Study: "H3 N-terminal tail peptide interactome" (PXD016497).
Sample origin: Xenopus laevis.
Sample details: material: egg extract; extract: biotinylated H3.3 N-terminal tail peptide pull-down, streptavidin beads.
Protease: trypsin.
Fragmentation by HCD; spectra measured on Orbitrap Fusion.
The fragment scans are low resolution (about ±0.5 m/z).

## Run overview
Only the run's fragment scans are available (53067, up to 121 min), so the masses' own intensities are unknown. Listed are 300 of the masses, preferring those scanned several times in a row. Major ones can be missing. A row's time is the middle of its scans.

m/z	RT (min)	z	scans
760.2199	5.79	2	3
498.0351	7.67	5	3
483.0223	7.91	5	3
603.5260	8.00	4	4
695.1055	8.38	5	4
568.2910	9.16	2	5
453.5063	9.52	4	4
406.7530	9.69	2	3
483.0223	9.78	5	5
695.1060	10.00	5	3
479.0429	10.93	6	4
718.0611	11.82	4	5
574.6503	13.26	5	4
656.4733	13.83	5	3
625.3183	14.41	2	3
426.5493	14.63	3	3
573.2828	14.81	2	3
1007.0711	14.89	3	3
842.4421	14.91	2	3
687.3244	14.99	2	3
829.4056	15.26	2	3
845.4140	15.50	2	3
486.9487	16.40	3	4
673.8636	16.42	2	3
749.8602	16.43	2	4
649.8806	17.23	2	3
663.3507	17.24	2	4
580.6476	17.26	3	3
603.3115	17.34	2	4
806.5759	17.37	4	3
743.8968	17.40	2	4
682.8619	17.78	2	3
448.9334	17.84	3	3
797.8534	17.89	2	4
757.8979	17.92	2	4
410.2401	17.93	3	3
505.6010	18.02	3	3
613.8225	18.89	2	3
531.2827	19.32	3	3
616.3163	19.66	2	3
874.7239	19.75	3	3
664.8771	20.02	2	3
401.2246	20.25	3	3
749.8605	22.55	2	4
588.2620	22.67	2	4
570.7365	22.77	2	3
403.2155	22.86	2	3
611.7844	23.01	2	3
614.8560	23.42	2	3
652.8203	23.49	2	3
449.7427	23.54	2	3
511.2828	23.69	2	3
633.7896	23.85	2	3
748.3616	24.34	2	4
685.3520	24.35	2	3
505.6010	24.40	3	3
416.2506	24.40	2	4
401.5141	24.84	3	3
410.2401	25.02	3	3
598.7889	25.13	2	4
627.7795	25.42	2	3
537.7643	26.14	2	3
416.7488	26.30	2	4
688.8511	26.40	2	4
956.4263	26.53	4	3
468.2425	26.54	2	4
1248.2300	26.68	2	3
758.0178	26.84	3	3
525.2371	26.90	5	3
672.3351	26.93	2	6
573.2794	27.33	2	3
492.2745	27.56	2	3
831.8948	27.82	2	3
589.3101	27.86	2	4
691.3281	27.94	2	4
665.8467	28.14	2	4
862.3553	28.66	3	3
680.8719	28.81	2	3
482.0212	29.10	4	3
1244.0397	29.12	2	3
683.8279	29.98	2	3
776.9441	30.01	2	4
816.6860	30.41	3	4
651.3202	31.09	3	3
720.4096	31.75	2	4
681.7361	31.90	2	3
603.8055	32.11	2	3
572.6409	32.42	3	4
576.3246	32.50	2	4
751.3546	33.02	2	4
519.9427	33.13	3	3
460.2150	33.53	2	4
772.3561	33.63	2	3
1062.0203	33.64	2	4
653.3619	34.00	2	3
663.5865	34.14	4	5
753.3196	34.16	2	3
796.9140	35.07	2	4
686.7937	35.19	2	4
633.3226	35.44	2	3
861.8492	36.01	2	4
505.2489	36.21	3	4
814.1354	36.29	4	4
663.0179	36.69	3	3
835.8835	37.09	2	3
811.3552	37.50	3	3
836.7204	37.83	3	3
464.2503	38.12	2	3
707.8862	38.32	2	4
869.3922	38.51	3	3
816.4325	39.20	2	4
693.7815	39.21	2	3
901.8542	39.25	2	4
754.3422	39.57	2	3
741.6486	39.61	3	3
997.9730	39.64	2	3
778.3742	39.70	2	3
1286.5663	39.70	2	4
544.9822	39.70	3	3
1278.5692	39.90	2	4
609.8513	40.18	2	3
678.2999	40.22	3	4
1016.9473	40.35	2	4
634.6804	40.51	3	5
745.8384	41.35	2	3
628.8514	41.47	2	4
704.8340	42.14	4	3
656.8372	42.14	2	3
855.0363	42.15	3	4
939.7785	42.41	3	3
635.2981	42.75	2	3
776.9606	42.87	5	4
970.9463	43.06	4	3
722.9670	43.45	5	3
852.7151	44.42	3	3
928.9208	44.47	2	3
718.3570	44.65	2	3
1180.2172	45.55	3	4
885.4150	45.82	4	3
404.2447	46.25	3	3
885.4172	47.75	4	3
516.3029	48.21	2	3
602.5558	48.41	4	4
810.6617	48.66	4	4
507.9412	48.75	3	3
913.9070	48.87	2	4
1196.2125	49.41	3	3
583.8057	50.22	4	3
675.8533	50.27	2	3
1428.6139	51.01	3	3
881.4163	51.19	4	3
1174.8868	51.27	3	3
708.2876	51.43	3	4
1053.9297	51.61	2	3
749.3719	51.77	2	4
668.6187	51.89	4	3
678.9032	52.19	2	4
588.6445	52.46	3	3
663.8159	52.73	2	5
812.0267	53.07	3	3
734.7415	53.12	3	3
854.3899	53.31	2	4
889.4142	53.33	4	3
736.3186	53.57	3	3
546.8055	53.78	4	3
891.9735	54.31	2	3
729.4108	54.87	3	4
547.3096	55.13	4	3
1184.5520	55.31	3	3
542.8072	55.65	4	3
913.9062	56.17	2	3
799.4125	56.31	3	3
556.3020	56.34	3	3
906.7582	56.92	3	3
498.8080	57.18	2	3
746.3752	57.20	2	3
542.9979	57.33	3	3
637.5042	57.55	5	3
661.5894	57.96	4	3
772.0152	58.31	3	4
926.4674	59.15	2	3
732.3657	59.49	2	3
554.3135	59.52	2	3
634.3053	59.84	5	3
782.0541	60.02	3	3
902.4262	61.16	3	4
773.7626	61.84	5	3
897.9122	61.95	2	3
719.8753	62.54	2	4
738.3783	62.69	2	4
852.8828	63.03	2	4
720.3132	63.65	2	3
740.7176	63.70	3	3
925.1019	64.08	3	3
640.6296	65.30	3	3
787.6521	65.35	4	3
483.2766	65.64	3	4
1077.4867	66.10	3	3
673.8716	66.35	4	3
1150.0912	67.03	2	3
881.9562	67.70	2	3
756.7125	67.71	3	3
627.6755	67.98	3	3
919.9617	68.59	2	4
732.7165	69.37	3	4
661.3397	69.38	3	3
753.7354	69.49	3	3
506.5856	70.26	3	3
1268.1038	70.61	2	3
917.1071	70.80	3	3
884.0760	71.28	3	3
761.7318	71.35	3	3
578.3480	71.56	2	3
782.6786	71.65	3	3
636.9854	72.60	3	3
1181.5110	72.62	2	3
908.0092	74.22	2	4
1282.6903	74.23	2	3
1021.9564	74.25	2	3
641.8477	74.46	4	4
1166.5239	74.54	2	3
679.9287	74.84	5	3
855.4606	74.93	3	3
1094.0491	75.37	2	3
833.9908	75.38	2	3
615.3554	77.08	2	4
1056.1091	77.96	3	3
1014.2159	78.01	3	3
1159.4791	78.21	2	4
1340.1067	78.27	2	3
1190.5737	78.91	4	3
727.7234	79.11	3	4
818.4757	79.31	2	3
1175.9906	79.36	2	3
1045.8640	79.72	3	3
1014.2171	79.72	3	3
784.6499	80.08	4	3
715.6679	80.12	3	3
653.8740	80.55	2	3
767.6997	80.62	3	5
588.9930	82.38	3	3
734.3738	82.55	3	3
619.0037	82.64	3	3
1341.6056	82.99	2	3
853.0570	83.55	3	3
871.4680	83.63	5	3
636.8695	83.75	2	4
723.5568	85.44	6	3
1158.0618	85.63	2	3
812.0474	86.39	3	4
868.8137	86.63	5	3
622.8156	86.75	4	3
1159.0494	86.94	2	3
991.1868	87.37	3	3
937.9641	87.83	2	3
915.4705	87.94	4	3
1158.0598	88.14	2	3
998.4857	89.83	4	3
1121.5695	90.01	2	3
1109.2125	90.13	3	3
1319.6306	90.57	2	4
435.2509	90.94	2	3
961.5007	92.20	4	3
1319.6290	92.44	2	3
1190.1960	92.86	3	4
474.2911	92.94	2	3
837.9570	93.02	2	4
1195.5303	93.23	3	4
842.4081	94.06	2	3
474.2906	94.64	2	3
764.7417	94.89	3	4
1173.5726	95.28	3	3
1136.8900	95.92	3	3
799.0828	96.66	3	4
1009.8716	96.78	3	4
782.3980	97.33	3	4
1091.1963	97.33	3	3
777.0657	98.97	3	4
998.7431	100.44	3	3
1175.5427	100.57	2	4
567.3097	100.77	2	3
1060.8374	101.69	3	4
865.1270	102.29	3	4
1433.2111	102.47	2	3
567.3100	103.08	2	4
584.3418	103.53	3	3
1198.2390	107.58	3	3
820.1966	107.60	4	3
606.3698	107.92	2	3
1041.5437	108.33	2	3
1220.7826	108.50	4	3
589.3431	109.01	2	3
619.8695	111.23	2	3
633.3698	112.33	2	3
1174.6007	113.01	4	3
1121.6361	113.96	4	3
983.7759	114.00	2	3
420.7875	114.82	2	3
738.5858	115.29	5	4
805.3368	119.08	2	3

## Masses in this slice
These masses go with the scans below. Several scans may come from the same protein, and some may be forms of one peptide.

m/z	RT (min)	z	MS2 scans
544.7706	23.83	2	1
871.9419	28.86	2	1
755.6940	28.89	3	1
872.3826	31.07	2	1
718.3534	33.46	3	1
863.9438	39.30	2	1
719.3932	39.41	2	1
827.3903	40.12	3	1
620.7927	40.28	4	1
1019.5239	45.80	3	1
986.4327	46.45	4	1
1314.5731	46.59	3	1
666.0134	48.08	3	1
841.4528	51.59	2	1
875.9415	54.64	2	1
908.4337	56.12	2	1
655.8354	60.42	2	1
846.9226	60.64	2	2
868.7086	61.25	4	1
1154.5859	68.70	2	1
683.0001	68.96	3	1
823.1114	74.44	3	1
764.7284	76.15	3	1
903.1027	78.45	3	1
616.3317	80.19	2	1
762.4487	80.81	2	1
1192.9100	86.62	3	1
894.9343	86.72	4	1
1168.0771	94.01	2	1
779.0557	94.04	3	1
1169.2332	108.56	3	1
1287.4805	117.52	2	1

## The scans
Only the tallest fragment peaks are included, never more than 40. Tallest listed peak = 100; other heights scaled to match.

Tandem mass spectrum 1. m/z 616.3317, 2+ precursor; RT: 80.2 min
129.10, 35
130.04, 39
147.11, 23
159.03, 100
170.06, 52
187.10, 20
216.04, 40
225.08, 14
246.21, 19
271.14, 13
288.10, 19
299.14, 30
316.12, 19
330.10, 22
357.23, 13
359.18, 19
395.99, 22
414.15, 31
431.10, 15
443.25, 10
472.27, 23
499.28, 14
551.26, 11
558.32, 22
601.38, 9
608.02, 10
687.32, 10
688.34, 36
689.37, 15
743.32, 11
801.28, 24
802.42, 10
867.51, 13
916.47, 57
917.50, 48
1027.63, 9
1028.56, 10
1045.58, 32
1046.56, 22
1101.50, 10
Labelled peaks: 147.11 is y1; 246.21 is y2; 359.18 is y3; 472.27 is y4; 601.38 is y5; 688.34 is y6; 916.47 is y8; 1045.58 is y9; 316.12 is b2; 431.10 is b3; 129.10 is y1-H2O; 130.04 is y1-NH3; 1028.56 is y9-NH3; 288.10 is a2; 689.37 is y6 M+1; 1046.56 is y9 M+1
Top hit: WEDISELLVK (99%)

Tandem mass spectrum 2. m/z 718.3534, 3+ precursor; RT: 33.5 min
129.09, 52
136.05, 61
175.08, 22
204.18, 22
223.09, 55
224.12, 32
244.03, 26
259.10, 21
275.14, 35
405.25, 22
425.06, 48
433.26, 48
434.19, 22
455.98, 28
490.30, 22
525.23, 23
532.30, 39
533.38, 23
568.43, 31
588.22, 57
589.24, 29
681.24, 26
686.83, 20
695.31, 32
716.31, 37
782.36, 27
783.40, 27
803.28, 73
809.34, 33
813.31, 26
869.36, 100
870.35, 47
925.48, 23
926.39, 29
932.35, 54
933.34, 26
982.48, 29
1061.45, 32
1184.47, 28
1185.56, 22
Labelled peaks: 204.18 is y2; 275.14 is y3; 433.26 is y5; 532.30 is y6; 695.31 is y7; 782.36 is y8; 869.36 is y9; 982.48 is y10; 681.24 is b7; 809.34 is b9; 405.25 is b9(2+); 455.98 is b10(2+); 129.09 is y1-H2O; 490.30 is b11-H2O(2+); 136.05 is imm Y; 870.35 is y9 M+1
Top hit: GPARPSDGATSSSLSSYVSAAGK (99%)

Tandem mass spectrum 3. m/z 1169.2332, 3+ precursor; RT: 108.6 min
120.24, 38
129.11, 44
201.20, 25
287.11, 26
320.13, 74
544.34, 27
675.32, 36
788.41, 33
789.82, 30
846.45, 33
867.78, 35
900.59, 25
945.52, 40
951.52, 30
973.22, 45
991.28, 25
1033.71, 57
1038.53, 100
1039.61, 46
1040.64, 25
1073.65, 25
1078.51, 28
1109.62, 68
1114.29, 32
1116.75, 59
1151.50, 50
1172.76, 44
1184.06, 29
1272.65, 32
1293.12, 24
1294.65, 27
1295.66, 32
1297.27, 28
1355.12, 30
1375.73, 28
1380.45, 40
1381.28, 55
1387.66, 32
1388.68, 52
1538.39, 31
Labelled peaks: 544.34 is y5; 675.32 is y6; 788.41 is y7; 951.52 is y8; 1038.53 is y9; 1109.62 is y10; 1272.65 is y11; 1387.66 is y12; 1116.75 is y20(2+); 1294.65 is y23(2+); 1380.45 is y25(2+); 320.13 is b3; 129.11 is y1-H2O; 120.24 is imm F; 1039.61 is y9 M+1
Top hit: GDFINSLGNDIKPAFGTNQEDYASYIMNGIIK (90%)

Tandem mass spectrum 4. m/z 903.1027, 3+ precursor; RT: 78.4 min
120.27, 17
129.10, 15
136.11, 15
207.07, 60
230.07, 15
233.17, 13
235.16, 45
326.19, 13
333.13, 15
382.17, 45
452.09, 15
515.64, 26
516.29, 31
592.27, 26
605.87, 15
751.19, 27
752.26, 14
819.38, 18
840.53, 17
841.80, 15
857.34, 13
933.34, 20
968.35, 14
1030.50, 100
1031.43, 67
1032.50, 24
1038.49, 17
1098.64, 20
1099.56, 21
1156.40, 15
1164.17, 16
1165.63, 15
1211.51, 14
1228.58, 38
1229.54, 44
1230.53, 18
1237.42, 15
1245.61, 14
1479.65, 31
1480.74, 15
Labelled peaks: 333.13 is y3; 592.27 is y5; 819.38 is y7; 933.34 is y8; 1030.50 is y9; 515.64 is y9(2+); 1228.58 is y11; 840.53 is y15(2+); 1237.42 is y21(2+); 235.16 is b2; 382.17 is b3; 1165.63 is b9; 1479.65 is b12; 605.87 is y11-H2O(2+); 207.07 is a2; 136.11 is imm Y; 1031.43 is y9 M+1; 1480.74 is b12 M+1
Top hit: SFFLQEYLHQADPTPNNIQMASR (99%)

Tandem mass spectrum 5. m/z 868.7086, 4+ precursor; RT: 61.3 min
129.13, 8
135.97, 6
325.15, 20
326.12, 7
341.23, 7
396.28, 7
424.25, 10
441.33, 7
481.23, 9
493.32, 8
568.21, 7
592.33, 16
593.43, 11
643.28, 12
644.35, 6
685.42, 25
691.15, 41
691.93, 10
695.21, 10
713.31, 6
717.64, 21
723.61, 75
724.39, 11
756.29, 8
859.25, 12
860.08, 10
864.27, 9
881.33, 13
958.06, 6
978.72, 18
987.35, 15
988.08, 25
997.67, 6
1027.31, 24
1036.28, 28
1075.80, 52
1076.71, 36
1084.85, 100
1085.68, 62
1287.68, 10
Labelled peaks: 341.23 is y5(2+); 987.35 is y18(2+); 1036.28 is y19(2+); 691.15 is y19(3+); 1084.85 is y20(2+); 723.61 is y20(3+); 713.31 is b7; 881.33 is b9; 441.33 is b9(2+); 1027.31 is y19-H2O(2+); 1075.80 is y20-H2O(2+); 481.23 is b5-NH3; 568.21 is b6-NH3; 695.21 is b7-H2O; 978.72 is y18-H2O(2+) or b10
Top hit: QSGPQSQPAPLNVPPPAAPVLGTINDEN[Deamidated]RRPPR (50%) or QSGPQSQPAPLNVPPPAAPVLGTIN[Deamidated]DENRRPPR (20%) or QSGPQSQPAPLNVPPPAAPVLGTINDENR[Deamidated]RPPR (5%) or none of these (25%)

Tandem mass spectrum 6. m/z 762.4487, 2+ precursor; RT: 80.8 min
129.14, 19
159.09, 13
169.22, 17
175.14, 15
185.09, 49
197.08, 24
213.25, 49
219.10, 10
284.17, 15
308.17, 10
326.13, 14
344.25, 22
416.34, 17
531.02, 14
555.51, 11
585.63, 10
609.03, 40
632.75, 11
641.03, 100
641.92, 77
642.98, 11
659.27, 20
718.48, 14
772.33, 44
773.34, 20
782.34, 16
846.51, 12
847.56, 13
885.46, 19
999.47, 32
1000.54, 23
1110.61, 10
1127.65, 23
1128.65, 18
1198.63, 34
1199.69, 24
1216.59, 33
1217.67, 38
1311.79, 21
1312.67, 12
Labelled peaks: 175.14 is y1; 416.34 is y3; 659.27 is y5; 772.33 is y6; 885.46 is y7; 999.47 is y8; 1127.65 is y9; 1198.63 is y10; 1311.79 is y11; 213.25 is b2; 326.13 is b3; 1110.61 is y9-NH3; 555.51 is y9-H2O(2+); 308.17 is b3-H2O; 847.56 is b8-H2O; 185.09 is a2; 773.34 is y6 M+1; 1000.54 is y8 M+1; 1128.65 is y9 M+1; 1199.69 is y10 M+1; 1312.67 is y11 M+1
Top hit: LVLAQNILQDIQR (99%)

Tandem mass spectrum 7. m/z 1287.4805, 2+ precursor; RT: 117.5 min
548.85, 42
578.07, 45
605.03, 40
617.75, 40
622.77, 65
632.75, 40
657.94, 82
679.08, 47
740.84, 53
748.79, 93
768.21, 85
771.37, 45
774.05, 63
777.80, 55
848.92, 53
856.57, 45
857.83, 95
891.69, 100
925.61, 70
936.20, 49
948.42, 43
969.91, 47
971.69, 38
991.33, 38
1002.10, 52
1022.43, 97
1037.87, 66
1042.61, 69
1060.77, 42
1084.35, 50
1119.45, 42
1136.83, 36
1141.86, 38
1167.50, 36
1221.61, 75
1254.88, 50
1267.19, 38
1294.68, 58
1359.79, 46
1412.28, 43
Labelled peaks: no assignments
Top hit: no confident match

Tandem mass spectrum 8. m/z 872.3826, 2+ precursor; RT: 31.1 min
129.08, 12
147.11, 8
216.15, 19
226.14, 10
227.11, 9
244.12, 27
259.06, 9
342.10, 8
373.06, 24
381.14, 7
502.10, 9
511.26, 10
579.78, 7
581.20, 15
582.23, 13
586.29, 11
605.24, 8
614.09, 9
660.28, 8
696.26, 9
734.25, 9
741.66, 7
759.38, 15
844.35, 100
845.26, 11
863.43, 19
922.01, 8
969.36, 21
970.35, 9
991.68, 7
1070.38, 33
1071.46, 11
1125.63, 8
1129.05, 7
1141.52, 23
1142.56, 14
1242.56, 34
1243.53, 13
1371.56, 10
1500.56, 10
Labelled peaks: 147.11 is y1; 381.14 is y3; 581.20 is y5; 696.26 is y6; 969.36 is y9; 1070.38 is y10; 1141.52 is y11; 1242.56 is y12; 1371.56 is y13; 1500.56 is y14; 244.12 is b2; 373.06 is b3; 502.10 is b4; 129.08 is y1-H2O; 741.66 is y14-H2O(2+); 226.14 is b2-H2O; 844.35 is b8-H2O; 216.15 is a2; 863.43 is precursor-H2O(2+); 970.35 is y9 M+1; 1071.46 is y10 M+1; 1142.56 is y11 M+1; 1243.53 is y12 M+1
Top hit: NEEETATSSVDAESFK (99%)

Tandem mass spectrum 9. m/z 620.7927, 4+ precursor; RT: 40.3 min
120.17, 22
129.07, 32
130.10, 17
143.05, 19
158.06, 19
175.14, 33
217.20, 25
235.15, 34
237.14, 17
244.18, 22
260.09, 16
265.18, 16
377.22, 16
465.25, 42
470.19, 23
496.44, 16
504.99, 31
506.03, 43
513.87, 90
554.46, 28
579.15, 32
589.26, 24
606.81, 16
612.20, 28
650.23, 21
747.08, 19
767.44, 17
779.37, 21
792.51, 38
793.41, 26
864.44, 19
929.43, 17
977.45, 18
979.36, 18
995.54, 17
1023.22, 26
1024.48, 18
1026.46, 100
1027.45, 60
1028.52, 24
Labelled peaks: 175.14 is y1; 792.51 is y6; 929.43 is y7; 1026.46 is y8; 513.87 is y8(2+); 143.05 is b2; 465.25 is b5; 579.15 is b6; 650.23 is b7; 779.37 is b8; 1023.22 is b10; 158.06 is y1-NH3; 767.44 is b15-H2O(2+); 120.17 is imm F; 1027.45 is y8 M+1
Top hit: AAANHNAEEDFNAVPHSFVFHR (90%)

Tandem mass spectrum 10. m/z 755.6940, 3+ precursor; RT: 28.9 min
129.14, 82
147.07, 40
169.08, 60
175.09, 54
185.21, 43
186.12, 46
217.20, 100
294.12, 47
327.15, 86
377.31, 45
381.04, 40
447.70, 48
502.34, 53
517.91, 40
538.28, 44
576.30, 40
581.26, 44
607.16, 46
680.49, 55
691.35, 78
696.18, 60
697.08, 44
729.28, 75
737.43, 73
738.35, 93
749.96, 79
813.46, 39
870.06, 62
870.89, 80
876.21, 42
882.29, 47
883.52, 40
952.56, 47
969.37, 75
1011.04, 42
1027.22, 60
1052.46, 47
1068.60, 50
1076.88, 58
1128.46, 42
Labelled peaks: 147.07 is y1; 294.12 is y2; 381.04 is y3; 581.26 is y5; 696.18 is y6; 882.29 is y8; 969.37 is y9; 729.28 is y14(2+); 1011.04 is y19(2+); 1076.88 is y20(2+); 680.49 is b6; 217.20 is a2; 749.96 is precursor-H2O(3+)
Top hit: LMGIKHEEEAGTSSVDAESFK (99%)

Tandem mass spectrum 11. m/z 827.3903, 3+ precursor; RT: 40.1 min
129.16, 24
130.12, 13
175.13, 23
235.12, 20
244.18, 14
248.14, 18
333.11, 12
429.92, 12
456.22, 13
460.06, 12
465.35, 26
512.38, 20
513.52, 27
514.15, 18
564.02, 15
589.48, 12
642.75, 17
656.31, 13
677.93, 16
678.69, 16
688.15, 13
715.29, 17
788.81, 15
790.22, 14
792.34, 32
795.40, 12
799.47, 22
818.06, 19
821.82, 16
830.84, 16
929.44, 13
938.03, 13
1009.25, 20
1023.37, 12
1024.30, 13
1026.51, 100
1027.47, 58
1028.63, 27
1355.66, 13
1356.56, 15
Same neutral mass as scan 9, in a different charge state and at about the same time. The peaks in common include scan 9's b10, y1, y6, y7 and y8.
Labelled peaks: 175.13 is y1; 792.34 is y6; 929.44 is y7; 1026.51 is y8; 656.31 is y11(2+); 1023.37 is b10; 512.38 is b10(2+); 642.75 is b12(2+); 1355.66 is b13; 465.35 is b5 or y7(2+); 1027.47 is y8 M+1
Top hit: AAANHNAEEDFNAVPHSFVFHR (90%)

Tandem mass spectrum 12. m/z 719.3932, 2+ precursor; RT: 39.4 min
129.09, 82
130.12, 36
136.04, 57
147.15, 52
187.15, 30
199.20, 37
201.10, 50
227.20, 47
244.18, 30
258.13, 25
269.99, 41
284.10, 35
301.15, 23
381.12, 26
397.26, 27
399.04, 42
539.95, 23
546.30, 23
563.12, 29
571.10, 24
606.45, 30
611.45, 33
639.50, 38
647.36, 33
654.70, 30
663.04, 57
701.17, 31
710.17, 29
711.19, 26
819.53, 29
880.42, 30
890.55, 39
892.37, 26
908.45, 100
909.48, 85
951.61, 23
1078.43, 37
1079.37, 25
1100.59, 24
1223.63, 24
Labelled peaks: 147.15 is y1; 284.10 is y2; 399.04 is y3; 611.45 is y5; 908.45 is y8; 1078.43 is y10; 539.95 is y10(2+); 201.10 is b2; 129.09 is y1-H2O; 381.12 is y3-H2O; 397.26 is y7-H2O(2+); 269.99 is b3-H2O; 1079.37 is y10 M+1
Top hit: AESAGIPTVVLDHK as its M+1 isotope (99%)

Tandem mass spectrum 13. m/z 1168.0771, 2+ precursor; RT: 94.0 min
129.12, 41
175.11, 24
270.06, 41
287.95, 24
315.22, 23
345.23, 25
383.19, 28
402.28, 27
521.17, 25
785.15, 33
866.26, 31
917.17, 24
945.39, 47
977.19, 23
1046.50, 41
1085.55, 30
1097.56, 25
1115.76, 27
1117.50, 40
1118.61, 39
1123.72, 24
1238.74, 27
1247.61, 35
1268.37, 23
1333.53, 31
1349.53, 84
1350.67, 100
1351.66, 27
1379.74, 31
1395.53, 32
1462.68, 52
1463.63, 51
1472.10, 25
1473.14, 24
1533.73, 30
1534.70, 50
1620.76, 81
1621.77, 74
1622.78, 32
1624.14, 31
Labelled peaks: 175.11 is y1; 345.23 is y3; 945.39 is y9; 1046.50 is y10; 1117.50 is y11; 1349.53 is y13; 1462.68 is y14; 1533.73 is y15; 1620.76 is y16; 287.95 is b3; 270.06 is b3-H2O; 383.19 is b4-H2O; 1463.63 is y14 M+1; 1621.77 is y16 M+1
Top hit: ISSINSISALCEATGADVEEVAR (90%)

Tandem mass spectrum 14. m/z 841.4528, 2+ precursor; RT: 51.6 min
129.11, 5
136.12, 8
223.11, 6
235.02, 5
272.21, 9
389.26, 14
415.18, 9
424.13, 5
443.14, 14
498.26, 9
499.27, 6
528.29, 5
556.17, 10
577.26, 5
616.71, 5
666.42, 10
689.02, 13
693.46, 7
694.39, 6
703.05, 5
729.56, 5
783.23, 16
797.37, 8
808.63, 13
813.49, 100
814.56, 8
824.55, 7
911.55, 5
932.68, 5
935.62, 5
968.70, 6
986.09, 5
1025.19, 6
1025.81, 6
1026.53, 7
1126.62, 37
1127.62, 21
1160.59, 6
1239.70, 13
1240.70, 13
Labelled peaks: 272.21 is y2; 499.27 is y4; 911.55 is y8; 968.70 is y9; 1126.62 is y11; 1239.70 is y12; 689.02 is y13(2+); 235.02 is b2; 443.14 is b4; 556.17 is b5; 415.18 is a4; 528.29 is a5; 1026.53 is a11; 136.12 is imm Y; 1127.62 is y11 M+1; 1240.70 is y12 M+1
Top hit: AYAHITGGGLLENIPR (99%)

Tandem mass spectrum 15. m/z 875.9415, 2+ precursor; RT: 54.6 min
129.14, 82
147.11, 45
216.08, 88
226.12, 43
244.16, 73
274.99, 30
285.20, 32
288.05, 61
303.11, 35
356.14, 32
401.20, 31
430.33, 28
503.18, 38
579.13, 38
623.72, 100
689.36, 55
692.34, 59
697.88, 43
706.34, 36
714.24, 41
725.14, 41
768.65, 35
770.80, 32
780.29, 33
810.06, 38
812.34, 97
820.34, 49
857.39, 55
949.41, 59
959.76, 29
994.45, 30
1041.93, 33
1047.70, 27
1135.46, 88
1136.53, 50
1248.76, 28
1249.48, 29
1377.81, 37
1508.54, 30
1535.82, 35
Labelled peaks: 147.11 is y1; 579.13 is y5; 692.34 is y6; 820.34 is y7; 949.41 is y8; 1135.46 is y9; 1248.76 is y10; 1377.81 is y11; 689.36 is y11(2+); 725.14 is y12(2+); 1535.82 is y13; 768.65 is y13(2+); 216.08 is b2; 303.11 is b3; 503.18 is b5; 129.14 is y1-H2O; 356.14 is b4-H2O; 274.99 is a3; 1136.53 is y9 M+1
Top hit: SQSAEIWEKLNFGNK (99%)

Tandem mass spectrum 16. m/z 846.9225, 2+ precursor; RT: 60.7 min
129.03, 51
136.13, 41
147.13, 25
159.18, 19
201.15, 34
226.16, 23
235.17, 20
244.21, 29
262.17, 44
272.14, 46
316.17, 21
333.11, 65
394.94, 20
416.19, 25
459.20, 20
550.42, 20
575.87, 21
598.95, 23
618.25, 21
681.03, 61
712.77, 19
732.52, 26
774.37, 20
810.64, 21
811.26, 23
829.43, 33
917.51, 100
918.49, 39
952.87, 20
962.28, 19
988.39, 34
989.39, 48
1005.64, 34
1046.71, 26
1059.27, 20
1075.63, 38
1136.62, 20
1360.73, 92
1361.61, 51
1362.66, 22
Labelled peaks: 917.51 is y9; 988.39 is y10; 1075.63 is y11; 1360.73 is y14; 681.03 is y14(2+); 262.17 is b2; 618.25 is b6; 244.21 is b2-H2O; 316.17 is b3-NH3 or y3-NH3; 333.11 is y3 or b3; 459.20 is a5 or y9(2+); 918.49 is y9 M+1; 1361.61 is y14 M+1
Top hit: NFAPGMSAPSSISLGTR (90%)

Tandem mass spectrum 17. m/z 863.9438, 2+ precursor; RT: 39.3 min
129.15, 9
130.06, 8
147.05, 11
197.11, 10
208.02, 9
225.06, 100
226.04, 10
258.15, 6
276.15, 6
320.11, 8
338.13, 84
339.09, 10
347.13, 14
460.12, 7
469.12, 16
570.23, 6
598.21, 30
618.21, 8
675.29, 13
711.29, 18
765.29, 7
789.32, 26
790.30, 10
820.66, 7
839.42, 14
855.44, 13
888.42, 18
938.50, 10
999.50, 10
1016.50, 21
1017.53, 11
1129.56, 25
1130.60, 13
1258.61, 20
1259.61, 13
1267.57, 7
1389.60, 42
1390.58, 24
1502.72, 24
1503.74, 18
Labelled peaks: 147.05 is y1; 276.15 is y2; 347.13 is y3; 460.12 is y4; 618.21 is y6; 675.29 is y7; 789.32 is y8; 888.42 is y9; 1016.50 is y10; 1129.56 is y11; 1258.61 is y12; 1389.60 is y13; 1502.72 is y14; 820.66 is y15(2+); 225.06 is b2; 338.13 is b3; 469.12 is b4; 598.21 is b5; 711.29 is b6; 839.42 is b7; 938.50 is b8; 1267.57 is b12; 258.15 is y2-H2O; 999.50 is y10-NH3; 208.02 is b2-NH3; 320.11 is b3-H2O; 197.11 is a2; 570.23 is a5; 790.30 is y8 M+1; 1017.53 is y10 M+1; 1130.60 is y11 M+1; 1259.61 is y12 M+1; 1390.58 is y13 M+1; 1503.74 is y14 M+1
Top hit: SHLMEIQVNGGTIAEK (99%)

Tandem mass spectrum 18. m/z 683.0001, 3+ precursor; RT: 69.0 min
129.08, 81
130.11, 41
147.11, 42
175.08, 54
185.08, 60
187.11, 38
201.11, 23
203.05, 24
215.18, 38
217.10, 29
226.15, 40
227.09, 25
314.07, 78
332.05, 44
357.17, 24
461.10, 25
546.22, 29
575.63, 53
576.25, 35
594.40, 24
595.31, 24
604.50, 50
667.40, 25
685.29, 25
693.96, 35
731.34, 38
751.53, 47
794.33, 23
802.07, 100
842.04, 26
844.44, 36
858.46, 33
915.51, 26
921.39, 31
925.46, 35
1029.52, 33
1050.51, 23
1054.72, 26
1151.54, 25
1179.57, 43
Labelled peaks: 147.11 is y1; 731.34 is y6; 844.44 is y7; 915.51 is y8; 1029.52 is y9; 693.96 is y12(2+); 751.53 is y13(2+); 802.07 is y14(2+); 203.05 is b2; 332.05 is b3; 546.22 is b5; 129.08 is y1-H2O; 314.07 is b3-H2O; 175.08 is a2; 685.29 is y12-NH3(2+) or y12-H2O(2+)
Top hit: DSEITDEDINAILERGEK (99%)

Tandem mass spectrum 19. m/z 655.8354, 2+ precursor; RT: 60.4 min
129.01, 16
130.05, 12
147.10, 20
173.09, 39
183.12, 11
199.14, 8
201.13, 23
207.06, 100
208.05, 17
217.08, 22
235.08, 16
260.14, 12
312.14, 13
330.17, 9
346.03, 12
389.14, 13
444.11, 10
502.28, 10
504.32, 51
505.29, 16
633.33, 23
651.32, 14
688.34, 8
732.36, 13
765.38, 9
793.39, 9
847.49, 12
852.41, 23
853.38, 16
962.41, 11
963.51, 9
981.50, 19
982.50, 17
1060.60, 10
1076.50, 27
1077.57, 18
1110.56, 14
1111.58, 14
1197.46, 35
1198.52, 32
Labelled peaks: 147.10 is y1; 260.14 is y2; 504.32 is y4; 651.32 is y5; 765.38 is y6; 852.41 is y7; 981.50 is y8; 1110.56 is y9; 1197.46 is y10; 201.13 is b2; 330.17 is b3; 129.01 is y1-H2O; 633.33 is y5-H2O; 183.12 is b2-H2O; 312.14 is b3-H2O; 173.09 is a2; 505.29 is y4 M+1; 853.38 is y7 M+1; 1198.52 is y10 M+1
Top hit: ISEESNFPFIK (99%)

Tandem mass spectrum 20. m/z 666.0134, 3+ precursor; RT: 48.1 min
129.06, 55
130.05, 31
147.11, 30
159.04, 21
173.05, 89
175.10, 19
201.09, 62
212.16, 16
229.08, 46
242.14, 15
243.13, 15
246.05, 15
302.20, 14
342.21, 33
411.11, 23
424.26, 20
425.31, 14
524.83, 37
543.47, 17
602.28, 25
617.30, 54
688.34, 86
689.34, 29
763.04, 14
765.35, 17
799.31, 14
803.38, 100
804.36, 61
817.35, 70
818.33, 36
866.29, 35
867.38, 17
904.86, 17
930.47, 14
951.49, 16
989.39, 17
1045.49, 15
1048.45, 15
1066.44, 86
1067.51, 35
Labelled peaks: 147.11 is y1; 246.05 is y2; 617.30 is y6; 688.34 is y7; 817.35 is y8; 930.47 is y9; 1045.49 is y10; 201.09 is b2; 302.20 is b3; 951.49 is b9; 1066.44 is b10; 129.06 is y1-H2O; 229.08 is y2-NH3; 342.21 is y3-NH3; 799.31 is y8-H2O; 1048.45 is b10-H2O; 524.83 is b10-H2O(2+); 173.05 is a2; 689.34 is y7 M+1; 818.33 is y8 M+1; 1067.51 is b10 M+1
Top hit: SLTYKDSGVDIEAGNSLVK (99%)

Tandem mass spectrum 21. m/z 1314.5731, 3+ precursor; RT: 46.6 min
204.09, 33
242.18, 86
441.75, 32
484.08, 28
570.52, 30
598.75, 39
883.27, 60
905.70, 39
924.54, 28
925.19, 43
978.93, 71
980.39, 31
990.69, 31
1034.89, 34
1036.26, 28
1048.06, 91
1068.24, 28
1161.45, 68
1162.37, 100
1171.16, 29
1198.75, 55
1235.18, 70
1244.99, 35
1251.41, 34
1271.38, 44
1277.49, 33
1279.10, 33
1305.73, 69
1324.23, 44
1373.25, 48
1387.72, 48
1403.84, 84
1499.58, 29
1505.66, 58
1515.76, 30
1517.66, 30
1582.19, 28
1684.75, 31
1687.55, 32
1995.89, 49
Labelled peaks: 883.27 is y9; 1279.10 is y23(2+); 242.18 is b2; 570.52 is b5; 1251.41 is b21(2+); 1198.75 is y11 or b32(3+)
Top hit: LQSLQISNEKEDDENENKEEQGADWEESGGFGSDK (60%) or none of these (40%)

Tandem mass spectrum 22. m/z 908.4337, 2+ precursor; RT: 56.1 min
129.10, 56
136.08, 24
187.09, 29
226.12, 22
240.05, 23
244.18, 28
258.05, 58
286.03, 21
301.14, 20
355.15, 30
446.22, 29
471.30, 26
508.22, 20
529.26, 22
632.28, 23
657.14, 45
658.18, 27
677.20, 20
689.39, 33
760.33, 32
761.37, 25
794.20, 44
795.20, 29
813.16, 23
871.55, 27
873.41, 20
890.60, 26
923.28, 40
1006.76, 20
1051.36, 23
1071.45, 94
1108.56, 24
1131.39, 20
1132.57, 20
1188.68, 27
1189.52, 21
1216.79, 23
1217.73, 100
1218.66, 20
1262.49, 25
Labelled peaks: 446.22 is y4; 689.39 is y6; 760.33 is y7; 873.41 is y8; 1131.39 is y10; 1188.68 is y11; 258.05 is b2; 129.10 is y1-H2O; 187.09 is y2-NH3; 240.05 is b2-H2O; 471.30 is a4; 1189.52 is y11 M+1
Top hit: EQLQEGEEIAQDIEGK (90%)

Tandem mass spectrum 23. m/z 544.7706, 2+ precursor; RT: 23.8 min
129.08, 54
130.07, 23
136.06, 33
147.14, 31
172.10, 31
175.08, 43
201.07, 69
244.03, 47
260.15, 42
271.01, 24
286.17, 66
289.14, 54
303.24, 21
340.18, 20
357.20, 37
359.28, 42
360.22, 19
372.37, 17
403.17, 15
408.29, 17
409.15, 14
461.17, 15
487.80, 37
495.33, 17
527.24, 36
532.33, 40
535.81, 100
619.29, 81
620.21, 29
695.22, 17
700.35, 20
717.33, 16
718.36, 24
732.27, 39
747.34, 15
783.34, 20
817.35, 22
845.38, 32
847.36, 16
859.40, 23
Labelled peaks: 175.08 is y1; 289.14 is y2; 461.17 is y4; 532.33 is y5; 619.29 is y6; 732.27 is y7; 845.38 is y8; 244.03 is b2; 357.20 is b3; 340.18 is b3-NH3; 783.34 is b8-NH3; 535.81 is precursor-H2O(2+); 620.21 is y6 M+1
Top hit: QDLLSAGDNR (99%)

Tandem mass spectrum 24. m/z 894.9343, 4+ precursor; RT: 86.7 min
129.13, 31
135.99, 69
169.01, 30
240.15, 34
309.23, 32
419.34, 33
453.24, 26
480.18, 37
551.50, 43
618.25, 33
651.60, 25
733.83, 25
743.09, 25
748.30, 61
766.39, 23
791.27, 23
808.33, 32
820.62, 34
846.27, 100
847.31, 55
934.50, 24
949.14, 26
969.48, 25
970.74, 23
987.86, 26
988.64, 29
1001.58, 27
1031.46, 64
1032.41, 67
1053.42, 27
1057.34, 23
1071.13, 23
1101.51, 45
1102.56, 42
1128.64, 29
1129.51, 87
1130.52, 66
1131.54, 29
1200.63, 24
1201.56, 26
Labelled peaks: 419.34 is y3; 846.27 is y6; 1032.41 is y8; 1129.51 is y9; 480.18 is b5; 820.62 is b8; 988.64 is b10; 1101.51 is b11; 551.50 is b11(2+); 1200.63 is b12; 808.33 is b16(2+); 748.30 is y6-H3PO4; 934.50 is y8-H3PO4; 1031.46 is y9-H3PO4; 743.09 is b15-H2O(2+); 135.99 is imm Y; 847.31 is y6 M+1; 1130.52 is y9 M+1
Top hit: ASHALPQDPAIVQSSLGSAPAASYQPSVPYS[Phospho]PFR (90%)

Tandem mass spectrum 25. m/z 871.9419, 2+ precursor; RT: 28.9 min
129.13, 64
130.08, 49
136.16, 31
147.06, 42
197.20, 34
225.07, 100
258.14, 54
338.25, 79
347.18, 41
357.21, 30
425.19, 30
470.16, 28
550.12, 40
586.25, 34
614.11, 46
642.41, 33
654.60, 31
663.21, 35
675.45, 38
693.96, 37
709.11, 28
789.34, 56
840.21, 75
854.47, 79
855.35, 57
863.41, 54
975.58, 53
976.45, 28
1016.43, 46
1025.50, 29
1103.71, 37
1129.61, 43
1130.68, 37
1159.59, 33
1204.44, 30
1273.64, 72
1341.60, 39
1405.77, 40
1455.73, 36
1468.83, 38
Relative to scan 17, the neutral mass is about 16.00 Da heavier. Recurring here: that scan's b2, b3, y1, y3, y7, y8, y10 and y11. Shifted by that mass: scan 17's b5 to 614.11, y13 to 1405.77.
Labelled peaks: 147.06 is y1; 347.18 is y3; 675.45 is y7; 789.34 is y8; 1016.43 is y10; 1129.61 is y11; 1405.77 is y13; 225.07 is b2; 338.25 is b3; 614.11 is b5; 642.41 is b12(2+); 129.13 is y1-H2O; 709.11 is b6-H2O; 197.20 is a2; 586.25 is a5; 1130.68 is y11 M+1
Top hit: SHLM[Oxidation]EIQVNGGTIAEK (99%)

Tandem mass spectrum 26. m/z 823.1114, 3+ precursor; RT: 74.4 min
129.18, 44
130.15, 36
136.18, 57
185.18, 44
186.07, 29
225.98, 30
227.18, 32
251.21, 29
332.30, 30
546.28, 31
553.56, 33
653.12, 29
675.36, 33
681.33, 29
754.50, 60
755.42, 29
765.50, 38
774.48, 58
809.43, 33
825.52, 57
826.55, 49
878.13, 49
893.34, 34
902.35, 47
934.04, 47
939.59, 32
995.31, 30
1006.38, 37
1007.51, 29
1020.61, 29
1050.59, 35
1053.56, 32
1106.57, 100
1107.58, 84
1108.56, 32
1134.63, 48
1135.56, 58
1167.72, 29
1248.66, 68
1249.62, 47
Labelled peaks: 332.30 is y3; 546.28 is y5; 675.36 is y6; 774.48 is y7; 902.35 is y8; 1106.57 is y10; 893.34 is b8; 1134.63 is b10; 1248.66 is b11; 681.33 is b12(2+); 185.18 is a2; 1006.38 is b9 or y18(2+); 1107.58 is y10 M+1; 1249.62 is b11 M+1
Top hit: VLDELHGELQNIGFQVETIGKK (90%)

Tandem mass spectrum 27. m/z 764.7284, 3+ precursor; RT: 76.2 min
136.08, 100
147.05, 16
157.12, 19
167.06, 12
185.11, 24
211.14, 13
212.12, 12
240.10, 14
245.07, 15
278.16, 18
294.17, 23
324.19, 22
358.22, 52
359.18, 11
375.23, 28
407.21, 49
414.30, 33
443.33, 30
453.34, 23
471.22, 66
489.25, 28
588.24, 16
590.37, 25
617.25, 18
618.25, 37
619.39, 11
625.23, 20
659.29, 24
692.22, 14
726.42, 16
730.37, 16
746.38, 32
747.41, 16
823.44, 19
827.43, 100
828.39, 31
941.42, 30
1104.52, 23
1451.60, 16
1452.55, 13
Labelled peaks: 147.05 is y1; 278.16 is y2; 375.23 is y3; 489.25 is y4; 245.07 is y4(2+); 588.24 is y5; 659.29 is y6; 730.37 is y7; 827.43 is y8; 414.30 is y8(2+); 941.42 is y9; 1104.52 is y10; 1451.60 is y13; 726.42 is y13(2+); 185.11 is b2; 167.06 is b2-H2O; 823.44 is b9-H2O; 157.12 is a2; 471.22 is y4-H2O or y9(2+); 136.08 is imm Y; 828.39 is y8 M+1; 1452.55 is y13 M+1
Top hit: ALAQTGISVPSYYNPAAVNPMK (99%)

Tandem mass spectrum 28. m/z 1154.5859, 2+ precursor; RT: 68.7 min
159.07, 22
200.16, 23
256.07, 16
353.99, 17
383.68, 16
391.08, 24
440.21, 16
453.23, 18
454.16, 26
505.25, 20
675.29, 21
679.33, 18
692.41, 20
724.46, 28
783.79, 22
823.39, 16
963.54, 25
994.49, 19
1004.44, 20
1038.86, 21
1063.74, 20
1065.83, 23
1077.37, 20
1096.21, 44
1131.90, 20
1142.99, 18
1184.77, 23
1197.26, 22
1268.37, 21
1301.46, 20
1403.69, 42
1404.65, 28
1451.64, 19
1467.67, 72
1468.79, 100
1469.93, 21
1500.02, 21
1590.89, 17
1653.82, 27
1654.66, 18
Relative to scan 27, this peptide measures about 15.99 Da heavier. Shifted by that mass: scan 27's y3 to 391.08, y4 to 505.25, y6 to 675.29, y13 to 1467.67.
Labelled peaks: 391.08 is y3; 505.25 is y4; 675.29 is y6; 1467.67 is y13; 783.79 is y14(2+); 1653.82 is y15; 256.07 is b3; 724.46 is b8-H2O; 823.39 is b9-H2O; 1654.66 is y15 M+1
Top hit: ALAQTGISVPSYYNPAAVNPM[Oxidation]K (90%)

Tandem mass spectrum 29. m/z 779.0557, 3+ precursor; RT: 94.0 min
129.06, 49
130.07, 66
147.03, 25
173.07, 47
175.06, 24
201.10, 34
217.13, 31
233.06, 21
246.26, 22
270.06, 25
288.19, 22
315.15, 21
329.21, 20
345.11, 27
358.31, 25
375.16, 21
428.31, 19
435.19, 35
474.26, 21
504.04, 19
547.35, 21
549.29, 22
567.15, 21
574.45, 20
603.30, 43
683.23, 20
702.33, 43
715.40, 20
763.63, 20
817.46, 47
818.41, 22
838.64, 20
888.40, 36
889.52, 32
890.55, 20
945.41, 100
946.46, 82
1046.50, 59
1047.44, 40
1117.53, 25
The same neutral mass as scan 13, in a different charge state and at about the same time. Shared peaks include scan 13's b3, y1, y3, y9, y10 and y11.
Labelled peaks: 175.06 is y1; 246.26 is y2; 345.11 is y3; 474.26 is y4; 603.30 is y5; 702.33 is y6; 888.40 is y8; 945.41 is y9; 1046.50 is y10; 1117.53 is y11; 201.10 is b2; 288.19 is b3; 715.40 is b7; 358.31 is b7(2+); 270.06 is b3-H2O; 173.07 is a2; 817.46 is y7 or b17(2+); 1047.44 is y10 M+1
Top hit: ISSINSISALCEATGADVEEVAR (99%)

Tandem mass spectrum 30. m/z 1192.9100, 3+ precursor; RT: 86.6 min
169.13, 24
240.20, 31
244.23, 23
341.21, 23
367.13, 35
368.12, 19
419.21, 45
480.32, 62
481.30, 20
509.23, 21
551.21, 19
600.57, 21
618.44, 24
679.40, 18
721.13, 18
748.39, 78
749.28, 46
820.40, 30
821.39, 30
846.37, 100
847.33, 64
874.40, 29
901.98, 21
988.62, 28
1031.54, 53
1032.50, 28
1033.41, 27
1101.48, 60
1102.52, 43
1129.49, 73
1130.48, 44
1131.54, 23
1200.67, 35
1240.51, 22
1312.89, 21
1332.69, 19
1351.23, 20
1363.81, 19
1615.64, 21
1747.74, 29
The same neutral mass as scan 24, at another charge and at about the same time. Shared peaks include scan 24's b10, b11, b11(2+), b12, y3, y6, y8 and y9.
Labelled peaks: 419.21 is y3; 749.28 is y5; 846.37 is y6; 1032.50 is y8; 1129.49 is y9; 367.13 is b4; 480.32 is b5; 820.40 is b8; 988.62 is b10; 1101.48 is b11; 551.21 is b11(2+); 1200.67 is b12; 748.39 is y6-H3PO4; 1031.54 is y9-H3PO4; 1240.51 is y10-NH3; 481.30 is b5 M+1; 847.33 is y6 M+1; 1102.52 is b11 M+1; 1130.48 is y9 M+1
Top hit: ASHALPQDPAIVQSSLGSAPAASYQPSVPYS[Phospho]PFR (90%)

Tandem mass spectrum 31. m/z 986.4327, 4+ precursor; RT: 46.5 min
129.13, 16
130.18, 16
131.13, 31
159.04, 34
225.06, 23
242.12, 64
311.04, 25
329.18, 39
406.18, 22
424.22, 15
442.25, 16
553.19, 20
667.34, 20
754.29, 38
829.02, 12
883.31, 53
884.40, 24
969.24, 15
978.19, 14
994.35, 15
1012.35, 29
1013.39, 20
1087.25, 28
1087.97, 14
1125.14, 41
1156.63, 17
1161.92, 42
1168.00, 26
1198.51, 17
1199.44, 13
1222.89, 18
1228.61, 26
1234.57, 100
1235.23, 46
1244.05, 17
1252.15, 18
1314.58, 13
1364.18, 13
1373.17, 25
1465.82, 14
Labelled peaks: 406.18 is y4; 553.19 is y5; 667.34 is y7; 754.29 is y8; 883.31 is y9; 1012.35 is y10; 1198.51 is y11; 978.19 is y18(2+); 1087.25 is y29(3+); 1125.14 is y30(3+); 1234.57 is y33(3+); 242.12 is b2; 329.18 is b3; 442.25 is b4; 1465.82 is b25(2+); 129.13 is y1-H2O; 225.06 is b2-NH3; 311.04 is b3-H2O; 424.22 is b4-H2O; 994.35 is y10-H2O or b17(2+); 159.04 is imm W; 1199.44 is y11 M+1
Top hit: LQSLQISNEKEDDENENKEEQGADWEESGGFGSDK as its M+1 isotope (85%) or none of these (15%)

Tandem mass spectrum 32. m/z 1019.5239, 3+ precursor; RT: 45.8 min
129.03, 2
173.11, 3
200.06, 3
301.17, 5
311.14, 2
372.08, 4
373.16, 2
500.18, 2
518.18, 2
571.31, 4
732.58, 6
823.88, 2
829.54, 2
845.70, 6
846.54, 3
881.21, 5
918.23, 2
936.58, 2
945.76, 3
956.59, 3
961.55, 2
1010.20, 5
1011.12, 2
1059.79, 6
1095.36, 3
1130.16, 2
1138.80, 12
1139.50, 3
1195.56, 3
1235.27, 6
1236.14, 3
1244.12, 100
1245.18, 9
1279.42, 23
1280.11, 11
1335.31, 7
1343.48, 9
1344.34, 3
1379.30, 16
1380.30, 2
Labelled peaks: 732.58 is y14(2+); 845.70 is y16(2+); 881.21 is y17(2+); 945.76 is y18(2+); 1010.20 is y19(2+); 1059.79 is y20(2+); 1095.36 is y21(2+); 1138.80 is y22(2+); 1244.12 is y24(2+); 829.54 is y24(3+); 1279.42 is y25(2+); 1343.48 is y26(2+); 173.11 is b2; 301.17 is b3; 372.08 is b4; 500.18 is b5; 571.31 is b6; 936.58 is y18-H2O(2+)
Top hit: TAQAQAPISAVEEAPEPVHTGGVYRPPGAR (99%)

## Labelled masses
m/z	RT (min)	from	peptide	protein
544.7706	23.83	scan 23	QDLLSAGDNR	smarca5.S
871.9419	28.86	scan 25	SHLM[Oxidation]EIQVNGGTIAEK	rpl3.L
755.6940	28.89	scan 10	LMGIKHEEEAGTSSVDAESFK	rsrc2
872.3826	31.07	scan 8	NEEETATSSVDAESFK	a variant or close relative of rsrc2
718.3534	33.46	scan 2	GPARPSDGATSSSLSSYVSAAGK	Protein CDV3 homolog (A0A974HFC7)
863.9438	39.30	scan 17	SHLMEIQVNGGTIAEK	rpl3.L
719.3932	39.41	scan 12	AESAGIPTVVLDHK as its M+1 isotope	gart.L
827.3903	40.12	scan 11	AAANHNAEEDFNAVPHSFVFHR	Ppan
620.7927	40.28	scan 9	AAANHNAEEDFNAVPHSFVFHR	Ppan
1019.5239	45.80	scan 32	TAQAQAPISAVEEAPEPVHTGGVYRPPGAR	Protein CDV3 homolog (A0A974HFC7)
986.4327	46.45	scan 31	LQSLQISNEKEDDENENKEEQGADWEESGGFGSDK as its M+1 isotope	Protein CDV3 homolog (A0A974HFC7)
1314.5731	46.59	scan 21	LQSLQISNEKEDDENENKEEQGADWEESGGFGSDK (uncertain)	Protein CDV3 homolog (A0A974HFC7), if the peptide is right
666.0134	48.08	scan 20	SLTYKDSGVDIEAGNSLVK	gart.L
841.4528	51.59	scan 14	AYAHITGGGLLENIPR	gart.L
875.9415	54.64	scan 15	SQSAEIWEKLNFGNK	rsrc2
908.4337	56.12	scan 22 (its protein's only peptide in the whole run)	EQLQEGEEIAQDIEGK	arhgap35 (rests on one peptide)
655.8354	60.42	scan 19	ISEESNFPFIK	nsf.L
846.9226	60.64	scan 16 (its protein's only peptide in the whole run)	NFAPGMSAPSSISLGTR	sas6 (rests on one peptide)
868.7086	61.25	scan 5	QSGPQSQPAPLNVPPPAAPVLGTINDEN[Deamidated]RRPPR (uncertain)	lsm14b-a, if the peptide is right
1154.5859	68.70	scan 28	ALAQTGISVPSYYNPAAVNPM[Oxidation]K	rsrc2
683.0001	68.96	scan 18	DSEITDEDINAILERGEK	smarca5.S
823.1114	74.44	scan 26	VLDELHGELQNIGFQVETIGKK	ugdh.S
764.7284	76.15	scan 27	ALAQTGISVPSYYNPAAVNPMK	rsrc2
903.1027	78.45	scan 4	SFFLQEYLHQADPTPNNIQMASR	Bag6-b
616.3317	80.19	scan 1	WEDISELLVK	Ppan
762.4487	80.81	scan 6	LVLAQNILQDIQR	Bag6-b
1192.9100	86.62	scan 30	ASHALPQDPAIVQSSLGSAPAASYQPSVPYS[Phospho]PFR	lsm14b-a
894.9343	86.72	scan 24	ASHALPQDPAIVQSSLGSAPAASYQPSVPYS[Phospho]PFR	lsm14b-a
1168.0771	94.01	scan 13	ISSINSISALCEATGADVEEVAR	ugdh.S
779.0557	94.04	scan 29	ISSINSISALCEATGADVEEVAR	ugdh.S
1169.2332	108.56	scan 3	GDFINSLGNDIKPAFGTNQEDYASYIMNGIIK	nsf.L
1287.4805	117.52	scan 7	unknown	-

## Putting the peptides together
- Scans 1, 9 and 11: 2 peptides of Ppan protein (Ppan, Q7ZXC5). These scans cover residues 20-41 and 229-238 of its 655 residues.
- Scans 2, 31 and 32: 3 peptides of Protein CDV3 homolog (XELAEV_18031133mg, A0A974HFC7). These scans cover residues 35-57, 96-130 and 138-167 of its 242 residues. Scan 21 may belong here too.
- Scans 3 and 19: 2 peptides of Vesicle-fusing ATPase (nsf.L, A0A8J1LQF9). These scans cover residues 478-509 and 556-566 of its 746 residues.
- Scans 4 and 6: 2 peptides of Large proline-rich protein bag6-B (Bag6-b, Q6PA26). These scans cover residues 152-164 and 769-791 of its 1116 residues.
- Scans 8, 10, 15, 27 and 28: 4 peptides of Arginine/serine-rich coiled-coil protein 2 (rsrc2, Q7ZYR8) or of its close relatives.
- Scans 12, 14 and 20: 3 peptides of Trifunctional purine biosynthetic protein adenosine-3 (gart.L, A0A1L8HCS3). These scans cover residues 434-452, 677-692 and 854-867 of its 1013 residues.
- Scans 13, 26 and 29: 2 peptides of UDP-glucose 6-dehydrogenase (ugdh.S, Q56R95). These scans cover residues 231-253 and 444-465 of its 494 residues.
- Scans 18 and 23: 2 peptides of ISWI protein (smarca5.S, Q6DFM0). These scans cover residues 126-135 and 659-676 of its 1046 residues.